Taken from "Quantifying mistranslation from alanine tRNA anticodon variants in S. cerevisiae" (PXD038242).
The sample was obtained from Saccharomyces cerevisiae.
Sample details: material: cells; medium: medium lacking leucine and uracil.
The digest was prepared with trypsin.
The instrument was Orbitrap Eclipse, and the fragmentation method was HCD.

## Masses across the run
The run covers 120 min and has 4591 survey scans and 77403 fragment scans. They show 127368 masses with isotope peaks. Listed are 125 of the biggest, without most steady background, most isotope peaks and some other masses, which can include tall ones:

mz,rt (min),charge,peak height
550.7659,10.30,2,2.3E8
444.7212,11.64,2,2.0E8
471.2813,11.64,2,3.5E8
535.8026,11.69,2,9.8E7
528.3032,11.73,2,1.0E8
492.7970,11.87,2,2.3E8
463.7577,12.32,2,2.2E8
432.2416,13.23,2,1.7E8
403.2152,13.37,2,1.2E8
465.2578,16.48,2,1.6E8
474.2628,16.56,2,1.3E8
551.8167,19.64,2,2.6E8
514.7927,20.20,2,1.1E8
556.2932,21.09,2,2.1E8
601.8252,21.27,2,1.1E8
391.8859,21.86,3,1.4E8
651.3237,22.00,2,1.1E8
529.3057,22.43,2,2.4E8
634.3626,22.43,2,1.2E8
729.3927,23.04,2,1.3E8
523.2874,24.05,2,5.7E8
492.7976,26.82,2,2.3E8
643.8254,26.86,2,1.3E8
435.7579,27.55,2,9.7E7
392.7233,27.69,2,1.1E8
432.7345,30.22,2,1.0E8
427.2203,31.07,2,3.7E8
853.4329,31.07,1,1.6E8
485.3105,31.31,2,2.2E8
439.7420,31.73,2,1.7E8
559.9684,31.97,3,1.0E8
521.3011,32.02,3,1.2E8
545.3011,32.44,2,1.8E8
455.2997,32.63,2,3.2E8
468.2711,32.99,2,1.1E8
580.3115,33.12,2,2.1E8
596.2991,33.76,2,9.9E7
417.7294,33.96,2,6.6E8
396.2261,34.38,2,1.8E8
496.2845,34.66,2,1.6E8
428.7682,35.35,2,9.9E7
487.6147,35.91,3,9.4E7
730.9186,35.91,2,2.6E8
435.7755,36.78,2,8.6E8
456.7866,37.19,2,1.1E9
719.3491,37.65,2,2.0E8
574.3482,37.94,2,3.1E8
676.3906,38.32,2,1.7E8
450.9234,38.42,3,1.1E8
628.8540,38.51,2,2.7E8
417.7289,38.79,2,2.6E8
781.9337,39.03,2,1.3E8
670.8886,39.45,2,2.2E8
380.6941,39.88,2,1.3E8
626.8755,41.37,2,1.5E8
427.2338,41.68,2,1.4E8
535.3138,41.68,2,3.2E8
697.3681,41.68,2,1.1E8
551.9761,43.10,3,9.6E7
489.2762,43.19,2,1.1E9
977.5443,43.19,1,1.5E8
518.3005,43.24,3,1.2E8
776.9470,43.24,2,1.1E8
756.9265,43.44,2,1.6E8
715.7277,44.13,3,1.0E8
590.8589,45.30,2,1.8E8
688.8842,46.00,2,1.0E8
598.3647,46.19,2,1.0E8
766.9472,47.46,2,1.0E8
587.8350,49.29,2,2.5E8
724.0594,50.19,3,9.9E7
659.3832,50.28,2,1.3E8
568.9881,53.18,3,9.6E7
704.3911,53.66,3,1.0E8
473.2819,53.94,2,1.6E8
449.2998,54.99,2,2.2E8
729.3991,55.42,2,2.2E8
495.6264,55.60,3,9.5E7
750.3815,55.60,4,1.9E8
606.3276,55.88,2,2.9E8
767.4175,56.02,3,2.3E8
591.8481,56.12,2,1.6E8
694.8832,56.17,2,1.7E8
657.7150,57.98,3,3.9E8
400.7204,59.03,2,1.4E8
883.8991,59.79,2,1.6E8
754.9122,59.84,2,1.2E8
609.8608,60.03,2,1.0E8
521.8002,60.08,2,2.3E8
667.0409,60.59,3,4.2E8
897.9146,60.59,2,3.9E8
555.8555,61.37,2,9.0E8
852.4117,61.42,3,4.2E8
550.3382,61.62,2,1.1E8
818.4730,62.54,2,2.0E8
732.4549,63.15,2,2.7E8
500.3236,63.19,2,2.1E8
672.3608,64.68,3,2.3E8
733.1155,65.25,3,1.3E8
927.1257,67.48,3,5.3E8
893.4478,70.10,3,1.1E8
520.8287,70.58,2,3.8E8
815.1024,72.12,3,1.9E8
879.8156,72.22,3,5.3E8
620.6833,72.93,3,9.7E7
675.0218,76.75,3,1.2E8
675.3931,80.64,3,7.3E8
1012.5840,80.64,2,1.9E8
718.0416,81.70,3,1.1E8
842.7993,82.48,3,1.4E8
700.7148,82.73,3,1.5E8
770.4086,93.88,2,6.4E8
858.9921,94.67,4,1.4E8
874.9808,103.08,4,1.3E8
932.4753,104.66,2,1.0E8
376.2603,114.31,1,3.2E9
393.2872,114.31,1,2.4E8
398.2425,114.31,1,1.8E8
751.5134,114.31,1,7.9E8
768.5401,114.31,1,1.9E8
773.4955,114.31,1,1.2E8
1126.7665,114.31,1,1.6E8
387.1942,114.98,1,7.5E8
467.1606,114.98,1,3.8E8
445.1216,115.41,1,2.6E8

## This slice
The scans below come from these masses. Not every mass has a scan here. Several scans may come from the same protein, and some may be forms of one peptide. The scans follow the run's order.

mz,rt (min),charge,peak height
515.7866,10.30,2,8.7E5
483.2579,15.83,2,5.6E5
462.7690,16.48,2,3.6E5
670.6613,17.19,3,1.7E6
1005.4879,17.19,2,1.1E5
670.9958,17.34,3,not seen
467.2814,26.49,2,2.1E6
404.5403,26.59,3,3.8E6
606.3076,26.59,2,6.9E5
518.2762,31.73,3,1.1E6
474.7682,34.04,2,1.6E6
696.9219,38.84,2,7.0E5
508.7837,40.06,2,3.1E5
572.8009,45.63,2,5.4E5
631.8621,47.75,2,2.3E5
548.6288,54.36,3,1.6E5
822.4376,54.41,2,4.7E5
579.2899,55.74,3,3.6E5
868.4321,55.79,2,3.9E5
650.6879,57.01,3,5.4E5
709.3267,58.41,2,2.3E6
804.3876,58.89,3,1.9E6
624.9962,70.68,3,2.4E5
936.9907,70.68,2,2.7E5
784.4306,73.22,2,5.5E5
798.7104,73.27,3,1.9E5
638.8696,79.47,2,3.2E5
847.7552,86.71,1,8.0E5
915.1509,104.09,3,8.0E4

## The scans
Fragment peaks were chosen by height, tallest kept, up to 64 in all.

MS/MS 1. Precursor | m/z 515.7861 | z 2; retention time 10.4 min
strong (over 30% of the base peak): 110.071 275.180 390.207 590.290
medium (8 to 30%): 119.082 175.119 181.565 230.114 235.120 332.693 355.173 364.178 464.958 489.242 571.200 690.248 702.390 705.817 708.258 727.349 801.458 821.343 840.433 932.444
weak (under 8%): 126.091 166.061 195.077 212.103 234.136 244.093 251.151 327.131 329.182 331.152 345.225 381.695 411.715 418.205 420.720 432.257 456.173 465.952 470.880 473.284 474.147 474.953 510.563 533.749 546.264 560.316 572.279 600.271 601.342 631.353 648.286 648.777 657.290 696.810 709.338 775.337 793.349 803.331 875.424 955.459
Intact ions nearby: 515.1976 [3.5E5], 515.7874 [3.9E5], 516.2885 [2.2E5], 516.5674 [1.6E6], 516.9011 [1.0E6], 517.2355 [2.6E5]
Peaks accounted for:
- 175.119: y1 +R
- 345.225: y2 +K[Acetyl]
- 473.284: y3 +Q
- 601.342: y4 +Q
- 702.390: y5 +T
- 801.458: y6 +V
- 230.114: b2 +TQ
- 329.182: b3 +V
- 212.103: b2-H2O
- 126.091: imm K(ac)-NH3
Plausible peptides: {"TQVTQQK[Acetyl]R": "99%"}
From: Structural maintenance of chromosomes protein 1 (SMC1, P32908)
Looks chimeric with: HPNDEDIHTANER, 3+, precursor 516.57. Ions: b2 235.120, y3 418.205, y4 489.242, y5 590.290, b6 708.258, y6 727.349, b7 821.343, y7 840.433, y8 955.459

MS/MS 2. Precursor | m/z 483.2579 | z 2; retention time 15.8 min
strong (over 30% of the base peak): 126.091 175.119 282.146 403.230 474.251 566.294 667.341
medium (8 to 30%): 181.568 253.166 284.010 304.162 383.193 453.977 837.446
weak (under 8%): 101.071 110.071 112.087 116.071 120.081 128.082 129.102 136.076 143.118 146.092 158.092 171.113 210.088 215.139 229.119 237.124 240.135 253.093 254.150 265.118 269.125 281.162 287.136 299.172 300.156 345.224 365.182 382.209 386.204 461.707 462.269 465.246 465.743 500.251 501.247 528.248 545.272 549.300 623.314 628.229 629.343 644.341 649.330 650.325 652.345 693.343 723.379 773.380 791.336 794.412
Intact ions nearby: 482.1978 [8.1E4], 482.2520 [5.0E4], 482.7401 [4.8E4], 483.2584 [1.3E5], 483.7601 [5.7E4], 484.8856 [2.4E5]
Peaks accounted for:
- 175.119: y1 +R
- 304.162: y2 +E
- 403.230: y3 +V
- 566.294: y4 +Y
- 667.341: y5 +T
- 837.446: y6 +K[Acetyl]
- 299.172: b2 +QK[Acetyl]
- 282.146: b4^2+ +TY
- 158.092: y1-NH3
- 287.136: y2-NH3
- 386.204: y3-NH3
- 649.330: y5-H2O
- 281.162: b2-H2O
- 382.209: b3-H2O
- 383.193: b3-NH3
- 545.272: b4-H2O
- 644.341: b5-H2O
- 773.380: b6-H2O
- 101.071: a1
- 474.251: parent-H2O^2+
- 229.119: int(VE)
- 237.124: int(TY-CO)
- 265.118: int(TY)
- 112.087: imm R-NH3
- 126.091: imm K(ac)-NH3
- 136.076: imm Y
- 143.118: imm K(ac)
Plausible peptides: {"QK[Acetyl]TYVER": "99%"}
From: Structural maintenance of chromosomes protein 1 (SMC1, P32908)

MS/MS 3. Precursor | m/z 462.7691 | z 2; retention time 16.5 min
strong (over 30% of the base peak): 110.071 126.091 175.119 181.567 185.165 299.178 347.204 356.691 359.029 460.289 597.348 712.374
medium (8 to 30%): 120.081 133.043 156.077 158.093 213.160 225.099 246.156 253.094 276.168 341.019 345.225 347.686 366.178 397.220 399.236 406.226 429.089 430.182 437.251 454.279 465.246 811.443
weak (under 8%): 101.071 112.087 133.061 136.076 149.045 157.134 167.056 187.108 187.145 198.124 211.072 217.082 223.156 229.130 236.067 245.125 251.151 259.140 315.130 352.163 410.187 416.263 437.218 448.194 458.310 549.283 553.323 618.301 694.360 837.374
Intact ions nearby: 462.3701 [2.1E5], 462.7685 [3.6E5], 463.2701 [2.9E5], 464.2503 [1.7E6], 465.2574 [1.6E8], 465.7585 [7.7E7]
Peaks accounted for:
- 175.119: y1 +R
- 276.168: y2 +T
- 347.204: y3 +A
- 460.289: y4 +I
- 597.348: y5 +H
- 299.178: y5^2+
- 712.374: y6 +D
- 356.691: y6^2+
- 811.443: y7 +V
- 406.226: y7^2+
- 213.160: b2 +LV
- 465.246: b4 +DH
- 158.093: y1-NH3
- 259.140: y2-NH3
- 694.360: y6-H2O
- 347.686: y6-H2O^2+
- 397.220: y7-H2O^2+
- 185.165: a2
- 437.251: a4
- 223.156: int(HI-CO)
- 225.099: int(DH-CO)
- 251.151: int(HI)
- 253.094: int(DH)
- 352.163: int(VDH)
- 366.178: int(DHI)
- 437.218: int(DHIA)
- 110.071: imm H
- 112.087: imm R-NH3
Plausible peptides: {"LVDHIATR": "90%"}

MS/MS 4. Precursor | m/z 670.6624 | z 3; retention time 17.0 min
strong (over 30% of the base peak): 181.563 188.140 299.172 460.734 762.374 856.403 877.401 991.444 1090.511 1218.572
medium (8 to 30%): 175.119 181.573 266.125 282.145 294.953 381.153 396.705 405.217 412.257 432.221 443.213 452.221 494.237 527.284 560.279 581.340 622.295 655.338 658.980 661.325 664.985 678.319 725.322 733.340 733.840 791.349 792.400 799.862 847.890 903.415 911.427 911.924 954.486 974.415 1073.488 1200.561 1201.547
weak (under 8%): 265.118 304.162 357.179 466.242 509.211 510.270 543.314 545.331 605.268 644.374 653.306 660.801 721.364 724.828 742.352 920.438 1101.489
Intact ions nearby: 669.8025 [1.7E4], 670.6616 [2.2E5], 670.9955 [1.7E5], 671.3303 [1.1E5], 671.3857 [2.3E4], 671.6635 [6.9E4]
Peaks accounted for:
- 175.119: y1 +R
- 304.162: y2 +E
- 432.221: y3 +Q
- 560.279: y4 +Q
- 661.325: y5 +T
- 762.374: y6 +T
- 877.401: y7 +D
- 991.444: y8 +N
- 1090.511: y9 +V
- 1218.572: y10 +Q
- 678.319: y11^2+ +H
- 742.352: y12^2+ +Q
- 799.862: y13^2+ +D
- 856.403: y14^2+ +I
- 920.438: y15^2+ +Q
- 299.172: b2 +K[Acetyl]Q
- 412.257: b3 +I
- 527.284: b4 +D
- 655.338: b5 +Q
- 792.400: b6 +H
- 396.705: b6^2+
- 460.734: b7^2+ +Q
- 510.270: b8^2+ +V
- 974.415: y8-NH3
- 1073.488: y9-NH3
- 1200.561: y10-H2O
- 1201.547: y10-NH3
- 733.340: y12-H2O^2+
- 733.840: y12-NH3^2+
- 791.349: y13-NH3^2+
- 847.890: y14-NH3^2+
- 911.427: y15-H2O^2+
- 911.924: y15-NH3^2+
- 282.145: b2-NH3
- 452.221: b7-NH3^2+
- 664.985: parent-NH3^3+
- 266.125: int(QH)
- 357.179: int(QID)
- 381.153: int(DQH)
- 494.237: int(IDQH)
- 509.211: int(DQHQ)
Plausible peptides: {"K[Acetyl]QIDQHQVNDTTQQER": "98%"}
From: Nuclear segregation protein BFR1 (BFR1, P38934)

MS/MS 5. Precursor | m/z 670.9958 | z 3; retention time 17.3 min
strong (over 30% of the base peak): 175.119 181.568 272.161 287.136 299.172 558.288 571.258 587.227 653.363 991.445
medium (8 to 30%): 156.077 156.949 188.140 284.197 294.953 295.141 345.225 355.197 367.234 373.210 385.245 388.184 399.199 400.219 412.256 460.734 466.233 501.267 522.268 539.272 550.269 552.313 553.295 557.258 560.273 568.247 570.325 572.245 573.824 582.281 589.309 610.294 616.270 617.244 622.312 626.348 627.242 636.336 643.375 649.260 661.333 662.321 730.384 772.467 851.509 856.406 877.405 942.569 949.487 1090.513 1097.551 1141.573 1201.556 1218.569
Peaks accounted for:
- 175.119: y1 +R
- 661.333: y5
- 877.405: y7 +DT
- 991.445: y8 +N
- 1090.513: y9 +V
- 1218.569: y10 +Q
- 856.406: y14^2+
- 299.172: b2 +K[Acetyl]Q
- 412.256: b3 +I
- 460.734: b7^2+
- 287.136: y2-NH3
- 1201.556: y10-NH3
- 501.267: b8-H2O^2+
- 558.288: b9-H2O^2+
Plausible peptides: {"K[Acetyl]QIDQHQVNDTTQQER with an M+1 precursor": "98%"}
From: Nuclear segregation protein BFR1 (BFR1, P38934)

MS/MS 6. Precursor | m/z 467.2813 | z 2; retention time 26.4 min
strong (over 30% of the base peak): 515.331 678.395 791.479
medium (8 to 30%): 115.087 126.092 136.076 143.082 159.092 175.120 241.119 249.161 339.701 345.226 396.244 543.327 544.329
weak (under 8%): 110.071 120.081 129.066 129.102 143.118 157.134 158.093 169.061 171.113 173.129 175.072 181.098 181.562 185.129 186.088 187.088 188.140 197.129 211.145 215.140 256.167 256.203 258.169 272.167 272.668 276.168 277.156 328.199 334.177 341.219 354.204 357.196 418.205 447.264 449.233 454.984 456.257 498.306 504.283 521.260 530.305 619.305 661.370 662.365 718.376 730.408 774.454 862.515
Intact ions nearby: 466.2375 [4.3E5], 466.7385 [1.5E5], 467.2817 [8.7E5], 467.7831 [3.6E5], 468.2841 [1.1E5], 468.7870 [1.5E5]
Peaks accounted for:
- 175.120: y1 +R
- 345.226: y2 +K[Acetyl]
- 515.331: y3 +K[Acetyl]
- 678.395: y4 +Y
- 339.701: y4^2+
- 791.479: y5 +L
- 396.244: y5^2+
- 862.515: y6 +A
- 143.082: b2 +AA
- 256.167: b3 +L
- 158.093: y1-NH3
- 328.199: y2-NH3
- 498.306: y3-NH3
- 661.370: y4-NH3
- 774.454: y5-NH3
- 115.087: a2
- 157.134: int(AL-CO)
- 185.129: int(AL)
- 249.161: int(LY-CO)
- 277.156: int(LY)
- 334.177: int(YK[Acetyl])
- 341.219: int(K[Acetyl]K[Acetyl])
- 447.264: int(LYK[Acetyl])
- 504.283: int(YK[Acetyl]K[Acetyl])
- 126.092: imm K(ac)-NH3
- 136.076: imm Y
- 143.118: imm K(ac)
Plausible peptides: {"AALYK[Acetyl]K[Acetyl]R": "90%"}
From: Nuclear segregation protein BFR1 (BFR1, P38934)

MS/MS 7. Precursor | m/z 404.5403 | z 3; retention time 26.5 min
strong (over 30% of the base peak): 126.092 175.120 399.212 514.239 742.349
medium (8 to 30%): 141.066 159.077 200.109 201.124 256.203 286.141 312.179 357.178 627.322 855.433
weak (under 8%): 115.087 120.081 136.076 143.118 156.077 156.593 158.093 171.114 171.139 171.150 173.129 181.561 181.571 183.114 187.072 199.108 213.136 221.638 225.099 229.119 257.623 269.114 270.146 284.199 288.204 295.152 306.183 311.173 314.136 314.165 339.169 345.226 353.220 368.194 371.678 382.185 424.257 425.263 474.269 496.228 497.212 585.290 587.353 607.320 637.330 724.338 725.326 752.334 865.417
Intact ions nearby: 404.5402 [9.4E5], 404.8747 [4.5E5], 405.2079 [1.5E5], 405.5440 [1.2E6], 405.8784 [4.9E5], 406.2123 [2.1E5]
Peaks accounted for:
- 175.120: y1 +R
- 312.179: y2 +H
- 156.593: y2^2+
- 399.212: y3 +S
- 200.109: y3^2+
- 514.239: y4 +D
- 257.623: y4^2+
- 627.322: y5 +L
- 314.165: y5^2+
- 742.349: y6 +D
- 371.678: y6^2+
- 855.433: y7 +I
- 187.072: b2 +AD
- 357.178: b3 +K[Acetyl]
- 585.290: b5 +ID
- 158.093: y1-NH3
- 295.152: y2-NH3
- 382.185: y3-NH3
- 496.228: y4-H2O
- 497.212: y4-NH3
- 724.338: y6-H2O
- 725.326: y6-NH3
- 339.169: b3-H2O
- 159.077: a2
- 201.124: int(ID-CO)
- 225.099: int(SH)
- 229.119: int(ID)
- 256.203: int(K[Acetyl]I-CO)
- 284.199: int(K[Acetyl]I)
- 286.141: int(DK[Acetyl])
- 126.092: imm K(ac)-NH3
- 143.118: imm K(ac)
Plausible peptides: {"ADK[Acetyl]IDLDSHR": "98%"}
From: General amino acid permease AGP1 (AGP1, P25376)

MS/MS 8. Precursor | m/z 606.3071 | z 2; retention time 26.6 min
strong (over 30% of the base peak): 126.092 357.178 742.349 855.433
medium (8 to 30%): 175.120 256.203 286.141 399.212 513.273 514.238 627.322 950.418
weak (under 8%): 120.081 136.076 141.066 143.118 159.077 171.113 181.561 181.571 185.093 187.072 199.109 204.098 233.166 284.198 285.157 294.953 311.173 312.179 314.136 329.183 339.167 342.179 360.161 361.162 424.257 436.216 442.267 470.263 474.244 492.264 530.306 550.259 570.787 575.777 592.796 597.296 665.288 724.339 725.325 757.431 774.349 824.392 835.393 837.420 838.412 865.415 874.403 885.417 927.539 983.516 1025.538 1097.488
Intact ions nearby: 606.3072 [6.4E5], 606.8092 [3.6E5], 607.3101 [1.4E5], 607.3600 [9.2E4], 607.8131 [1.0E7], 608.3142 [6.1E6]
Same neutral mass as scan 7, at another charge and at about the same time. The peaks in common include scan 7's b3, y1, y2, y3, y4, y5, y6 and y7.
Peaks accounted for:
- 175.120: y1 +R
- 312.179: y2 +H
- 399.212: y3 +S
- 514.238: y4 +D
- 627.322: y5 +L
- 742.349: y6 +D
- 855.433: y7 +I
- 1025.538: y8 +K[Acetyl]
- 513.273: y8^2+
- 570.787: y9^2+ +D
- 187.072: b2 +AD
- 357.178: b3 +K[Acetyl]
- 470.263: b4 +I
- 724.339: y6-H2O
- 725.325: y6-NH3
- 837.420: y7-H2O
- 838.412: y7-NH3
- 339.167: b3-H2O
- 159.077: a2
- 329.183: a3
- 442.267: a4
- 597.296: parent-H2O^2+
- 256.203: int(K[Acetyl]I-CO)
- 284.198: int(K[Acetyl]I)
- 286.141: int(DK[Acetyl])
- 126.092: imm K(ac)-NH3
- 143.118: imm K(ac)
Plausible peptides: {"ADK[Acetyl]IDLDSHR": "99%"}
From: General amino acid permease AGP1 (AGP1, P25376)

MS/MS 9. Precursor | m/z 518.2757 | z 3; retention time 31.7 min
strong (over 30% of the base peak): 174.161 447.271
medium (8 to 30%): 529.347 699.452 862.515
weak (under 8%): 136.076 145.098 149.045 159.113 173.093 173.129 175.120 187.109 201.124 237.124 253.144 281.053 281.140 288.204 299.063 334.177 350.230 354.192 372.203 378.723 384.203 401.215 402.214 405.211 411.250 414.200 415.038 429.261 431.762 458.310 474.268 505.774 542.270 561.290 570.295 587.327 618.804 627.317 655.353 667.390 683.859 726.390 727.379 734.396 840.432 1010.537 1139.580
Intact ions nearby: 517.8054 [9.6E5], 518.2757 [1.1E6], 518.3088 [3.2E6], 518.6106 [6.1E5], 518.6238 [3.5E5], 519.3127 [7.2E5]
Peaks accounted for:
- 175.120: y1 +R
- 405.211: y3 +TE
- 542.270: y4 +H
- 655.353: y5 +L
- 726.390: y6 +A
- 840.432: y7 +N
- 1010.537: y8 +K[Acetyl]
- 505.774: y8^2+
- 1139.580: y9 +E
- 570.295: y9^2+
- 627.317: y10^2+ +N
- 683.859: y11^2+ +L
- 727.379: y12^2+ +S
- 187.109: b2 +VS
- 561.290: y9-H2O^2+
- 618.804: y10-NH3^2+
- 159.113: a2
Plausible peptides: {"VSLNEK[Acetyl]NALHTER": "90%"}
From: Structural maintenance of chromosomes protein 1 (SMC1, P32908)

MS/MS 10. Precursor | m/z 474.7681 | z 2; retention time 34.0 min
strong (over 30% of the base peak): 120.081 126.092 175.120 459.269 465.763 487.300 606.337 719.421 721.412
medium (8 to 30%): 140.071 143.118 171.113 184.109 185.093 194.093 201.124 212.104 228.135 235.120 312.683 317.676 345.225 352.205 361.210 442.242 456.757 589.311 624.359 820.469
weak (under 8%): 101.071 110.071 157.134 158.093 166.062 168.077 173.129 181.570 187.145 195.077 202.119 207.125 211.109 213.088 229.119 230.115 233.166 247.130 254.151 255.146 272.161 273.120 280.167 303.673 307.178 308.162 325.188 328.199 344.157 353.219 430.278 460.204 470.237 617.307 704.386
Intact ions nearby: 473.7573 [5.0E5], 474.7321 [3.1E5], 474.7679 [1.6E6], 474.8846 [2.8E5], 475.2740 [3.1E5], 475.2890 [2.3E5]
Peaks accounted for:
- 175.120: y1 +R
- 345.225: y2 +K[Acetyl]
- 459.269: y3 +N
- 606.337: y4 +F
- 303.673: y4^2+
- 719.421: y5 +L
- 820.469: y6 +T
- 230.115: b2 +QT
- 158.093: y1-NH3
- 328.199: y2-NH3
- 442.242: y3-NH3
- 589.311: y4-NH3
- 212.104: b2-H2O
- 213.088: b2-NH3
- 325.188: b3-H2O
- 101.071: a1
- 202.119: a2
- 465.763: parent-H2O^2+
- 120.081: imm F
- 126.092: imm K(ac)-NH3
- 143.118: imm K(ac)
Plausible peptides: {"QTLFNK[Acetyl]R": "99%"}
From: Nuclear segregation protein BFR1 (BFR1, P38934) (or a close relative)

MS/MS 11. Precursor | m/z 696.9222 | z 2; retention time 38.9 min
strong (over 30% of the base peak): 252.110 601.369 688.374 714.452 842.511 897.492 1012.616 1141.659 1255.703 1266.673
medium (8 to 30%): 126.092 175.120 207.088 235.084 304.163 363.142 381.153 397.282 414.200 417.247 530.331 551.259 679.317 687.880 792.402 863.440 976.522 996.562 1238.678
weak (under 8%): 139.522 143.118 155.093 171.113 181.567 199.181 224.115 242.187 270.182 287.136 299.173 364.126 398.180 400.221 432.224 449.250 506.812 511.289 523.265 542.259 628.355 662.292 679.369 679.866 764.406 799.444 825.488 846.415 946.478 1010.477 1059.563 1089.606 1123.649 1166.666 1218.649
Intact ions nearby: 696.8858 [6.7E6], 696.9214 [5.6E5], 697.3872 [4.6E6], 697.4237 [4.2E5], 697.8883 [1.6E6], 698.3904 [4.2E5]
Peaks accounted for: no assignments
Plausible peptides: no confident match

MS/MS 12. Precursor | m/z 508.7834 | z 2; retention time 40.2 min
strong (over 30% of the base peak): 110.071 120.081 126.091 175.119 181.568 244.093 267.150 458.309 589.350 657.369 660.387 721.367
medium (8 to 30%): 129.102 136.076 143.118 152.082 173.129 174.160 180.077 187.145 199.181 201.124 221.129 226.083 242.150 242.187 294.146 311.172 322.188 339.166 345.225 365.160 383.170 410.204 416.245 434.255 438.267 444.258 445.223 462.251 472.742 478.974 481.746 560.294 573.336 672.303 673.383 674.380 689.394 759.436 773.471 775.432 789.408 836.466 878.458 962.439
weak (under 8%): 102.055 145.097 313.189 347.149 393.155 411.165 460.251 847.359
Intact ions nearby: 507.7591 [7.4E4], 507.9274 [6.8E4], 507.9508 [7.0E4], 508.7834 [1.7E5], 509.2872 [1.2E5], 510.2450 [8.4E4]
Peaks accounted for:
- 175.119: y1 +R
- 345.225: y2 +K[Acetyl]
- 458.309: y3 +L
- 589.350: y4 +M
- 660.387: y5 +A
- 773.471: y6 +I
- 444.258: y7^2+ +N
- 244.093: b2 +EN
- 322.188: y5-NH3^2+
- 226.083: b2-H2O
- 339.166: b3-H2O
- 410.204: b4-H2O
- 102.055: a1
- 126.091: imm K(ac)-NH3
- 143.118: imm K(ac)
Plausible peptides: {"ENIAMLK[Acetyl]R": "99%"}
From: Structural maintenance of chromosomes protein 1 (SMC1, P32908)

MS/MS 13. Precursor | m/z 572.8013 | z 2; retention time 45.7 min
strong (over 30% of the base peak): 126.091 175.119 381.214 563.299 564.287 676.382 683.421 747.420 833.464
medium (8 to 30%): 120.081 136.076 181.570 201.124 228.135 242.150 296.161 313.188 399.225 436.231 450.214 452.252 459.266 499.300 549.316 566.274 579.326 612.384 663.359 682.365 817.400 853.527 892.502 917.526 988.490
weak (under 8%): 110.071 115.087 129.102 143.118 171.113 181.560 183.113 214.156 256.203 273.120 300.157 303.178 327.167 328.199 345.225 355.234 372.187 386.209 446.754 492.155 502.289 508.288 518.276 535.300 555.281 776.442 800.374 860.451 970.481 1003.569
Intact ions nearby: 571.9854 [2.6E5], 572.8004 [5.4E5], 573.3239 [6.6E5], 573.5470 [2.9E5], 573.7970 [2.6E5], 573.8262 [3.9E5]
Peaks accounted for:
- 175.119: y1 +R
- 345.225: y2 +K[Acetyl]
- 579.326: y4 +SF
- 988.490: y7 +FFD
- 566.274: b4
- 800.374: b6 +SF
- 970.481: b7 +K[Acetyl]
- 328.199: y2-NH3
- 564.287: parent-NH3^2+
- 120.081: imm F
- 126.091: imm K(ac)-NH3
- 143.118: imm K(ac)
Plausible peptides: {"RFFDSFK[Acetyl]R": "90%"}
From: General amino acid permease AGP1 (AGP1, P25376)

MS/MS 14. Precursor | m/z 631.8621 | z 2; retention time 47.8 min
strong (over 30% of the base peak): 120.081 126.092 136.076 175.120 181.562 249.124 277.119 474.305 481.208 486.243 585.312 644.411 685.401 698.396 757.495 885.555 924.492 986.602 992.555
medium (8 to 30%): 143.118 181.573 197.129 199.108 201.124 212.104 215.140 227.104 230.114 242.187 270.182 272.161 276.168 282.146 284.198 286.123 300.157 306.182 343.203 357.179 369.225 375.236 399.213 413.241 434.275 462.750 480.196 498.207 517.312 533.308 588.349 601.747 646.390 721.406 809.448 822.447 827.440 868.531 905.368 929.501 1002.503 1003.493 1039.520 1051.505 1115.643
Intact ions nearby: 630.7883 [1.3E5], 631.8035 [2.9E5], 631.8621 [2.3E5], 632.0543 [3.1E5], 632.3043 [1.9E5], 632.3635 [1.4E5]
Peaks accounted for:
- 175.120: y1 +R
- 276.168: y2 +T
- 375.236: y3 +V
- 474.305: y4 +V
- 644.411: y5 +K[Acetyl]
- 757.495: y6 +L
- 885.555: y7 +Q
- 986.602: y8 +T
- 1115.643: y9 +E
- 277.119: b2 +FE
- 868.531: y7-NH3
- 434.275: y7-H2O^2+
- 249.124: a2
- 120.081: imm F
- 126.092: imm K(ac)-NH3
- 143.118: imm K(ac)
Plausible peptides: {"FETQLK[Acetyl]VVTR": "99%"}
From: Structural maintenance of chromosomes protein 1 (SMC1, P32908)

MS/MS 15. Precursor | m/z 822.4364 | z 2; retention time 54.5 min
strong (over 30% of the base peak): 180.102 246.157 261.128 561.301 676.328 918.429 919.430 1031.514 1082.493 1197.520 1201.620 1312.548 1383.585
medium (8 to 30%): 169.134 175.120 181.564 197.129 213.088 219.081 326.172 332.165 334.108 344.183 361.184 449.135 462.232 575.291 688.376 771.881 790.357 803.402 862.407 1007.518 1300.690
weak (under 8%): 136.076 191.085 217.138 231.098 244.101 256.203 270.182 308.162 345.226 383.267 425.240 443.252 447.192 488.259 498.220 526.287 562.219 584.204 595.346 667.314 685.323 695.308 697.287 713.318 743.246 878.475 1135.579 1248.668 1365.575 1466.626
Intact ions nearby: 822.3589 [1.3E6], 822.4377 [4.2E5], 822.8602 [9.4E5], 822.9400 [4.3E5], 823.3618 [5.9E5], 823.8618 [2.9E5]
Peaks accounted for:
- 175.120: y1 +R
- 488.259: y4 +ANQ
- 575.291: y5 +S
- 688.376: y6 +L
- 803.402: y7 +D
- 918.429: y8 +D
- 1031.514: y9 +I
- 1201.620: y10 +K[Acetyl]
- 1300.690: y11 +V
- 231.098: b2 +ET
- 344.183: b3 +L
- 443.252: b4 +V
- 213.088: b2-H2O
- 326.172: b3-H2O
- 425.240: b4-H2O
- 595.346: b5-H2O
- 526.287: b9-H2O^2+
- 383.267: int(LVK[Acetyl])
Plausible peptides: {"ETLVK[Acetyl]IDDLSANQR": "99%"}
From: Structural maintenance of chromosomes protein 1 (SMC1, P32908)

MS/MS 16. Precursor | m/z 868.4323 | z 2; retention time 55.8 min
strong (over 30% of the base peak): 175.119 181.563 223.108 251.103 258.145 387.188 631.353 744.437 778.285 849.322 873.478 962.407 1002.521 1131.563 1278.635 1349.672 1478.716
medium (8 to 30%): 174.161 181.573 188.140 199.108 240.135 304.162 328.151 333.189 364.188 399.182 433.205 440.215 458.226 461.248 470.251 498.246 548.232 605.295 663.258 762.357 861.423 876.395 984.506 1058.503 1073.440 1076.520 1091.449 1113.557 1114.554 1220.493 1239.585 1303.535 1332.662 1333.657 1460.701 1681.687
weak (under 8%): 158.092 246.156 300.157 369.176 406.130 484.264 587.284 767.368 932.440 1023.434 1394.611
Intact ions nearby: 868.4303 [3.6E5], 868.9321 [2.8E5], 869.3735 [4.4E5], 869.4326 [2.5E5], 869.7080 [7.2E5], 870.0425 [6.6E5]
Peaks accounted for:
- 175.119: y1 +R
- 246.156: y2 +A
- 333.189: y3 +S
- 461.248: y4 +Q
- 631.353: y5 +K[Acetyl]
- 744.437: y6 +I
- 873.478: y7 +E
- 1002.521: y8 +E
- 1131.563: y9 +E
- 1278.635: y10 +F
- 1349.672: y11 +A
- 1478.716: y12 +E
- 258.145: b2 +SK[Acetyl]
- 387.188: b3 +E
- 458.226: b4 +A
- 605.295: b5 +F
- 158.092: y1-NH3
- 984.506: y8-H2O
- 1113.557: y9-H2O
- 1460.701: y12-H2O
- 240.135: b2-H2O
- 369.176: b3-H2O
- 440.215: b4-H2O
- 587.284: b5-H2O
- 300.157: int(K[Acetyl]E)
- 1114.554: y9-H2O isotope
Plausible peptides: {"SK[Acetyl]EAFEEEIK[Acetyl]QSAR": "90%"}
From: Structural maintenance of chromosomes protein 1 (SMC1, P32908)

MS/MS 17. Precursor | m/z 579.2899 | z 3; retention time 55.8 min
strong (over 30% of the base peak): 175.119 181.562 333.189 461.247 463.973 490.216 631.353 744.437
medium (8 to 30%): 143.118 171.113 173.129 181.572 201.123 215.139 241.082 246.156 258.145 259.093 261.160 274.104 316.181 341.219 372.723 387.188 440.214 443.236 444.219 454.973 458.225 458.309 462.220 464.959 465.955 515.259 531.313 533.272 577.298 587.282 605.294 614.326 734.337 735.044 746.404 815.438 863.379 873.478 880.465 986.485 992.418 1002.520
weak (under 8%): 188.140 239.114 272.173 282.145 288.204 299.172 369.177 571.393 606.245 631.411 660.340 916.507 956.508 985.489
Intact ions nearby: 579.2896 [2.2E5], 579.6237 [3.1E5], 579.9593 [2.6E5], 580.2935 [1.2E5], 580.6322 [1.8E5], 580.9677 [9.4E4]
Same neutral mass as scan 16, in a different charge state and at about the same time. The peaks in common include scan 16's y1, y2, y3, y4, y5, y6, y7 and y8.
Peaks accounted for:
- 175.119: y1 +R
- 246.156: y2 +A
- 333.189: y3 +S
- 461.247: y4 +Q
- 631.353: y5 +K[Acetyl]
- 316.181: y5^2+
- 744.437: y6 +I
- 372.723: y6^2+
- 873.478: y7 +E
- 1002.520: y8 +E
- 258.145: b2 +SK[Acetyl]
- 387.188: b3 +E
- 458.225: b4 +A
- 605.294: b5 +F
- 734.337: b6 +E
- 863.379: b7 +E
- 992.418: b8 +E
- 443.236: y4-H2O
- 444.219: y4-NH3
- 614.326: y5-NH3
- 985.489: y8-NH3
- 369.177: b3-H2O
- 440.214: b4-H2O
- 587.282: b5-H2O
- 577.298: a5
- 241.082: int(EE-H2O)
- 259.093: int(EE)
- 299.172: int(K[Acetyl]Q)
- 143.118: imm K(ac)
Plausible peptides: {"SK[Acetyl]EAFEEEIK[Acetyl]QSAR": "75%"}
From: Structural maintenance of chromosomes protein 1 (SMC1, P32908), if the peptide is right

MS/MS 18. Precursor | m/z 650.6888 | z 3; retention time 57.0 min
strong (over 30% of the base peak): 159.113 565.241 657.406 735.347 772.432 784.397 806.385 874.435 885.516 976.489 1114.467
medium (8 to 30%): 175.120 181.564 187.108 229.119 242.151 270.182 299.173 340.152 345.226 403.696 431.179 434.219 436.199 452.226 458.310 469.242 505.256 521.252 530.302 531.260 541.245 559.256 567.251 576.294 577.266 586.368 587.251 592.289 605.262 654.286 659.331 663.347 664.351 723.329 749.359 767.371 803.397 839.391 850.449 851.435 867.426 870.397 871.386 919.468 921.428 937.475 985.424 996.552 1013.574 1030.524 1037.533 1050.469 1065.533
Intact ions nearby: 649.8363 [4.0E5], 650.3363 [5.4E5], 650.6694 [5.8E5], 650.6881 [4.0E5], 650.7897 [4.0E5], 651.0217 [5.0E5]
Peaks accounted for:
- 175.120: y1 +R
- 345.226: y2 +K[Acetyl]
- 458.310: y3 +I
- 586.368: y4 +Q
- 657.406: y5 +A
- 772.432: y6 +D
- 885.516: y7 +L
- 1013.574: y8 +Q
- 452.226: b4
- 567.251: b5 +D
- 654.286: b6 +S
- 767.371: b7 +I
- 937.475: b8 +K[Acetyl]
- 469.242: b8^2+
- 1065.533: b9 +Q
- 996.552: y8-NH3
- 434.219: b4-H2O
- 749.359: b7-H2O
- 919.468: b8-H2O
- 1037.533: a9
Plausible peptides: {"SNIHDSIK[Acetyl]QLDAQIK[Acetyl]R": "90%"}
From: Nuclear segregation protein BFR1 (BFR1, P38934)

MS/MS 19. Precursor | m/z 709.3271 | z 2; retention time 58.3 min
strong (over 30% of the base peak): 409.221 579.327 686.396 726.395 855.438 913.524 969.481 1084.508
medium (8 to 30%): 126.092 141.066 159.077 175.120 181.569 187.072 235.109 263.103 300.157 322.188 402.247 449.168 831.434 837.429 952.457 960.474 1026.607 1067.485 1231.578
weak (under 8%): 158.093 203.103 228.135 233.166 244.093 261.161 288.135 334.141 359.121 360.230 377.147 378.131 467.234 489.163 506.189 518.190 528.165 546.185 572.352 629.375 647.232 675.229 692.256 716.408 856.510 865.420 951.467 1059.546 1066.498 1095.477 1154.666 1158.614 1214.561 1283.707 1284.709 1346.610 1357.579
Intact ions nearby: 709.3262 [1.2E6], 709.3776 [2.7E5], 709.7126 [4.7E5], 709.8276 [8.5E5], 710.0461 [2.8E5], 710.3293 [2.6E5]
Peaks accounted for:
- 175.120: y1 +R
- 322.188: y2 +F
- 409.221: y3 +S
- 579.327: y4 +K[Acetyl]
- 726.395: y5 +F
- 855.438: y6 +E
- 969.481: y7 +N
- 1084.508: y8 +D
- 1231.578: y9 +F
- 1346.610: y10 +D
- 187.072: b2 +AD
- 334.141: b3 +F
- 449.168: b4 +D
- 692.256: b6 +NE
- 158.093: y1-NH3
- 837.429: y6-H2O
- 951.467: y7-H2O
- 952.457: y7-NH3
- 1066.498: y8-H2O
- 1067.485: y8-NH3
- 1214.561: y9-NH3
- 546.185: b5-NH3
- 675.229: b6-NH3
- 159.077: a2
- 235.109: int(SF)
- 244.093: int(NE)
- 263.103: int(DF)
- 359.121: int(DNE)
- 377.147: int(FDN)
- 378.131: int(DFD)
- 506.189: int(FDNE)
- 126.092: imm K(ac)-NH3
Plausible peptides: {"ADFDNEFK[Acetyl]SFR": "99%"}
From: Nuclear segregation protein BFR1 (BFR1, P38934)

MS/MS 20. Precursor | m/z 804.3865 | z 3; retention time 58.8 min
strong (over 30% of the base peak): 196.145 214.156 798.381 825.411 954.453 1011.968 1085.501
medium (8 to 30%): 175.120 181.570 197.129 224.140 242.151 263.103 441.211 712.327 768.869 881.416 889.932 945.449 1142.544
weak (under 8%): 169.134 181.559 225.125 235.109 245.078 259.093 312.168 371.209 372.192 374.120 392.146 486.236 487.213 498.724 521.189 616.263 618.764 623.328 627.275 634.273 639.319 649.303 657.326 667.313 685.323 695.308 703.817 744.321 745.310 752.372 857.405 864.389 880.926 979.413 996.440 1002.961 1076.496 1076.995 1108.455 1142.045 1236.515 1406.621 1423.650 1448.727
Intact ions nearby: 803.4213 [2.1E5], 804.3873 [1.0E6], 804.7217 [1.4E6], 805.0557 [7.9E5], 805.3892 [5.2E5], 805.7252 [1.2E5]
Peaks accounted for:
- 175.120: y1 +R
- 623.328: y4 +YRE
- 312.168: y4^2+
- 752.372: y5 +E
- 881.416: y6 +E
- 441.211: y6^2+
- 996.440: y7 +D
- 498.724: y7^2+
- 627.275: y9^2+ +QE
- 1423.650: y10 +K[Acetyl]
- 712.327: y10^2+
- 768.869: y11^2+ +I
- 825.411: y12^2+ +L
- 889.932: y13^2+ +E
- 954.453: y14^2+ +E
- 1011.968: y15^2+ +D
- 1085.501: y16^2+ +F
- 1142.045: y17^2+ +I
- 242.151: b2 +QI
- 864.389: y6-NH3
- 979.413: y7-NH3
- 1108.455: y8-NH3
- 1236.515: y9-NH3
- 618.764: y9-NH3^2+
- 1406.621: y10-NH3
- 703.817: y10-NH3^2+
- 880.926: y13-H2O^2+
- 945.449: y14-H2O^2+
- 1002.961: y15-H2O^2+
- 1076.496: y16-H2O^2+
- 1076.995: y16-NH3^2+
- 224.140: b2-H2O
- 225.125: b2-NH3
- 371.209: b3-H2O
- 372.192: b3-NH3
- 486.236: b4-H2O
- 616.263: b5-NH3
- 744.321: b6-H2O
- 745.310: b6-NH3
- 857.405: b7-H2O
- 214.156: a2
- 798.381: parent-H2O^3+
- 235.109: int(FD-CO)
- 245.078: int(DE)
- 259.093: int(EE)
- 263.103: int(FD)
- 374.120: int(DEE)
- 392.146: int(FDE)
- 521.189: int(FDEE)
- 1142.544: y17^2+ isotope
Plausible peptides: {"QIFDEELIK[Acetyl]QEDEEYRER": "99%"}
From: General amino acid permease AGP1 (AGP1, P25376)

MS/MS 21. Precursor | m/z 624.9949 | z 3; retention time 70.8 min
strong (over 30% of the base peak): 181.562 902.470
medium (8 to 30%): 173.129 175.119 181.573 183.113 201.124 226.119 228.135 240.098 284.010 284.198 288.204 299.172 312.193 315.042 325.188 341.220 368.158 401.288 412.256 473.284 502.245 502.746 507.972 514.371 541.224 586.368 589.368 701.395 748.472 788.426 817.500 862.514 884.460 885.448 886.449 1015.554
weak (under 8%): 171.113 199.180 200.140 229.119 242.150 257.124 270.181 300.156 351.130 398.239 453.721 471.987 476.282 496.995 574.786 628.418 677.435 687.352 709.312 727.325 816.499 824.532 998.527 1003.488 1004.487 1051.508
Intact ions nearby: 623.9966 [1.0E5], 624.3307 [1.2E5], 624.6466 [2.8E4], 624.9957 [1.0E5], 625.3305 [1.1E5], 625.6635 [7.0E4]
Peaks accounted for:
- 175.119: y1 +R
- 288.204: y2 +L
- 473.284: y4 +AN
- 586.368: y5 +I
- 701.395: y6 +D
- 788.426: y7 +S
- 902.470: y8 +N
- 1015.554: y9 +L
- 229.119: b2 +EV
- 884.460: y8-H2O
- 885.448: y8-NH3
- 998.527: y9-NH3
- 541.224: b5-H2O
- 727.325: b7-H2O
- 201.124: a2
- 299.172: int(IAN)
- 300.156: int(DIA)
- 341.220: int(LLN)
- 412.256: int(IANL)
- 886.449: y8-NH3 isotope
Plausible peptides: {"EVENSVSLLNSDIANLR": "99%"}
From: Structural maintenance of chromosomes protein 1 (SMC1, P32908)

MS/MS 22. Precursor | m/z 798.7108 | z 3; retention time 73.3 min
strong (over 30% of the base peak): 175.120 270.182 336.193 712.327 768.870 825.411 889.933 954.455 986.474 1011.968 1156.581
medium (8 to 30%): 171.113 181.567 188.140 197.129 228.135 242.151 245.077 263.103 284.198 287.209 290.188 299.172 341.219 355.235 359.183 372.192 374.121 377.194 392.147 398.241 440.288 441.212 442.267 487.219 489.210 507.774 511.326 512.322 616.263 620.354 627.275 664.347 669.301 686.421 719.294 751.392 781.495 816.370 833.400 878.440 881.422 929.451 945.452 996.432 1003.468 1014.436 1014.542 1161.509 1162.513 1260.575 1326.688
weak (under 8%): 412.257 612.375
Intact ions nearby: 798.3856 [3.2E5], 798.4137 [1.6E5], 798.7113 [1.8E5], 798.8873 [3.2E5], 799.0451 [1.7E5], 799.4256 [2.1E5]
Compared with scan 20, this peptide measures about 17.03 Da lighter. Shared peaks include scan 20's y7, y9^2+, y10^2+, y11^2+, y12^2+, y13^2+, y14^2+ and y15^2+.
Peaks accounted for:
- 175.120: y1 +R
- 441.212: y6^2+
- 996.432: y7 +D
- 627.275: y9^2+ +QE
- 712.327: y10^2+ +K[Acetyl]
- 768.870: y11^2+ +I
- 825.411: y12^2+ +L
- 889.933: y13^2+ +E
- 954.455: y14^2+ +E
- 1011.968: y15^2+ +D
- 372.192: b3 +[Gln->pyro-Glu]-QIF
- 487.219: b4 +D
- 616.263: b5 +E
- 945.452: y14-H2O^2+
- 197.129: a2
- 374.121: int(DEE)
- 392.147: int(FDE)
- 412.257: int(IK[Acetyl]Q)
Plausible peptides: {"[Gln->pyro-Glu]-QIFDEELIK[Acetyl]QEDEEYRER": "99%"}
From: General amino acid permease AGP1 (AGP1, P25376)

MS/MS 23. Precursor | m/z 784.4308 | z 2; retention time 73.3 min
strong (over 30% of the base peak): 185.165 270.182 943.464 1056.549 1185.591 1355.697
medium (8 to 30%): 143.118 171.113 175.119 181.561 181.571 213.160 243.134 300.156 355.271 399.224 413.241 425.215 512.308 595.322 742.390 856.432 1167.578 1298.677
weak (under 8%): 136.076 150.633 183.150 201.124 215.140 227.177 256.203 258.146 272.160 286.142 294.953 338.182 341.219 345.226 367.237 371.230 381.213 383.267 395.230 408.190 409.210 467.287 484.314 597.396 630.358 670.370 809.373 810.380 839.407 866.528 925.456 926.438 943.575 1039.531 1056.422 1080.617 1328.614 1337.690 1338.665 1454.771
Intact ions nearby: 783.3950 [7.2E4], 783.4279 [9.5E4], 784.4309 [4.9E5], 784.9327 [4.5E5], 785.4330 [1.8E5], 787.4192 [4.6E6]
Peaks accounted for:
- 175.119: y1 +R
- 338.182: y2 +Y
- 425.215: y3 +S
- 595.322: y4 +K[Acetyl]
- 742.390: y5 +F
- 856.432: y6 +N
- 943.464: y7 +S
- 1056.549: y8 +L
- 1185.591: y9 +E
- 1298.677: y10 +L
- 1355.697: y11 +G
- 1454.771: y12 +V
- 213.160: b2 +LV
- 270.182: b3 +G
- 383.267: b4 +L
- 512.308: b5 +E
- 408.190: y3-NH3
- 839.407: y6-NH3
- 925.456: y7-H2O
- 926.438: y7-NH3
- 1039.531: y8-NH3
- 1167.578: y9-H2O
- 1337.690: y11-H2O
- 1338.665: y11-NH3
- 185.165: a2
- 355.271: a4
- 484.314: a5
- 171.113: int(GL)
- 201.124: int(LS)
- 215.140: int(LE-CO)
- 243.134: int(LE)
- 258.146: int(K[Acetyl]S)
- 300.156: int(GLE)
- 399.224: int(VGLE)
- 413.241: int(GLEL)
- 136.076: imm Y
- 143.118: imm K(ac)
Plausible peptides: {"LVGLELSNFK[Acetyl]SYR": "99%"}
From: Structural maintenance of chromosomes protein 1 (SMC1, P32908)

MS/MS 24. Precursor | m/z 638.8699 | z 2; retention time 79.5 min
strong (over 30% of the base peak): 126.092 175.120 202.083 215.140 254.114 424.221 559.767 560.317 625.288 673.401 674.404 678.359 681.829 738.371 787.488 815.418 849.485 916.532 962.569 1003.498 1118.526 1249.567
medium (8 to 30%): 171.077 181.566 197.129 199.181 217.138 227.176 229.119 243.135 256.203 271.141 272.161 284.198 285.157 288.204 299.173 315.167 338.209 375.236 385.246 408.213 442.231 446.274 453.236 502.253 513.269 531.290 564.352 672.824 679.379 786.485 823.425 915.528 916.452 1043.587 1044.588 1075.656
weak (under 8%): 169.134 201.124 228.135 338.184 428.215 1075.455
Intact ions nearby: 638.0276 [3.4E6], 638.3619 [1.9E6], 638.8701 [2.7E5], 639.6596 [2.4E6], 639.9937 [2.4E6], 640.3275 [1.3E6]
Peaks accounted for:
- 175.120: y1 +R
- 338.184: y2 +Y
- 564.352: y4 +LI
- 679.379: y5 +D
- 849.485: y6 +K[Acetyl]
- 962.569: y7 +L
- 1075.656: y8 +I
- 202.083: b2 +SN
- 315.167: b3 +I
- 126.092: imm K(ac)-NH3
Plausible peptides: {"SNILK[Acetyl]DLIYR": "90%"}
From: Structural maintenance of chromosomes protein 1 (SMC1, P32908)

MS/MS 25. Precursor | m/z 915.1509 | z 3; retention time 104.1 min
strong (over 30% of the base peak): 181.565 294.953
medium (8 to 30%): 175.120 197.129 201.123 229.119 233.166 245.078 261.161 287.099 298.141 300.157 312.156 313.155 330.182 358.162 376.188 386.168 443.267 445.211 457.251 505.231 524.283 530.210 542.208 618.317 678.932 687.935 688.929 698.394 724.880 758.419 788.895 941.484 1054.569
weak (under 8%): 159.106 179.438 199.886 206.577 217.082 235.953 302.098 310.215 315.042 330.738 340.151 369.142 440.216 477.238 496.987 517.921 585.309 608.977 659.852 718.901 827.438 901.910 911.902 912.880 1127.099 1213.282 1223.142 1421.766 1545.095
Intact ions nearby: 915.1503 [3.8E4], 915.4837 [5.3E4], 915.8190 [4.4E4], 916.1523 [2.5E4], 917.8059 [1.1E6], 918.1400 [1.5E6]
Peaks accounted for:
- 175.120: y1 +R
- 457.251: y4 +PNA
- 585.309: y5 +Q
- 698.394: y6 +L
- 827.438: y7 +E
- 941.484: y8 +N
- 1054.569: y9 +L
- 300.157: b2 +K[Acetyl]E
- 659.852: b10^2+
- 788.895: b12^2+ +EE
Plausible peptides: {"K[Acetyl]ELEQK[Acetyl]IHEVEEILNELQPNAR": "40%"}
From: Structural maintenance of chromosomes protein 1 (SMC1, P32908), if the peptide is right

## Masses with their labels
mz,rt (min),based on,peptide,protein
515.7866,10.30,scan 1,TQVTQQK[Acetyl]R,SMC1
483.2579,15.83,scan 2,QK[Acetyl]TYVER,SMC1
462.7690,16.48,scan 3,LVDHIATR,-
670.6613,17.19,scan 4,K[Acetyl]QIDQHQVNDTTQQER,BFR1
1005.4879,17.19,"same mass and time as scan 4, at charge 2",K[Acetyl]QIDQHQVNDTTQQER,BFR1
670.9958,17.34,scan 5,K[Acetyl]QIDQHQVNDTTQQER with an M+1 precursor,BFR1
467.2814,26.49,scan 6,AALYK[Acetyl]K[Acetyl]R,BFR1
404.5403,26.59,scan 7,ADK[Acetyl]IDLDSHR,AGP1
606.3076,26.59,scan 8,ADK[Acetyl]IDLDSHR,AGP1
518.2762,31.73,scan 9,VSLNEK[Acetyl]NALHTER,SMC1
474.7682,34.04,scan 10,QTLFNK[Acetyl]R,BFR1 (or a close relative)
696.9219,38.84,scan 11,no label,-
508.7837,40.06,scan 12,ENIAMLK[Acetyl]R,SMC1
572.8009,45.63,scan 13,RFFDSFK[Acetyl]R,AGP1
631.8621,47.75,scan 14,FETQLK[Acetyl]VVTR,SMC1
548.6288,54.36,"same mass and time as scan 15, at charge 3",ETLVK[Acetyl]IDDLSANQR,SMC1
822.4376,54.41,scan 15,ETLVK[Acetyl]IDDLSANQR,SMC1
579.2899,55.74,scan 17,SK[Acetyl]EAFEEEIK[Acetyl]QSAR (uncertain),"SMC1, if the peptide is right"
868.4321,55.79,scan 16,SK[Acetyl]EAFEEEIK[Acetyl]QSAR,SMC1
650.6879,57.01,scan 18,SNIHDSIK[Acetyl]QLDAQIK[Acetyl]R,BFR1
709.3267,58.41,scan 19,ADFDNEFK[Acetyl]SFR,BFR1
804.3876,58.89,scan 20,QIFDEELIK[Acetyl]QEDEEYRER,AGP1
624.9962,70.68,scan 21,EVENSVSLLNSDIANLR,SMC1
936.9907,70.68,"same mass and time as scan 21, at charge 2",EVENSVSLLNSDIANLR,SMC1
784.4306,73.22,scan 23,LVGLELSNFK[Acetyl]SYR,SMC1
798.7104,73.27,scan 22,[Gln->pyro-Glu]-QIFDEELIK[Acetyl]QEDEEYRER,AGP1
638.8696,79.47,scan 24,SNILK[Acetyl]DLIYR,SMC1
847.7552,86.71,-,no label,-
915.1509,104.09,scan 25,K[Acetyl]ELEQK[Acetyl]IHEVEEILNELQPNAR (only a guess),"SMC1, if the peptide is right"

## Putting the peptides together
- Scans 1, 2, 9, 12, 14, 15, 16, 21, 23 and 24: 10 peptides of Structural maintenance of chromosomes protein 1 (SMC1, P32908). These scans cover residues 4-16, 59-68, 343-373, 455-467, 494-507, 517-524 and 712-736 of its 1225 residues. Scans 17 and 25 may belong here too.
- Scans 4, 5, 6, 10, 18 and 19: 5 peptides of Nuclear segregation protein BFR1 (BFR1, P38934). These scans cover residues 39-54, 76-91, 208-221 and 233-243 of its 470 residues. 1 of the peptides could also come from a close relative.
- Scans 7, 8, 13, 20 and 22: 3 peptides of General amino acid permease AGP1 (AGP1, P25376). These scans cover residues 58-65 and 591-618 of its 633 residues.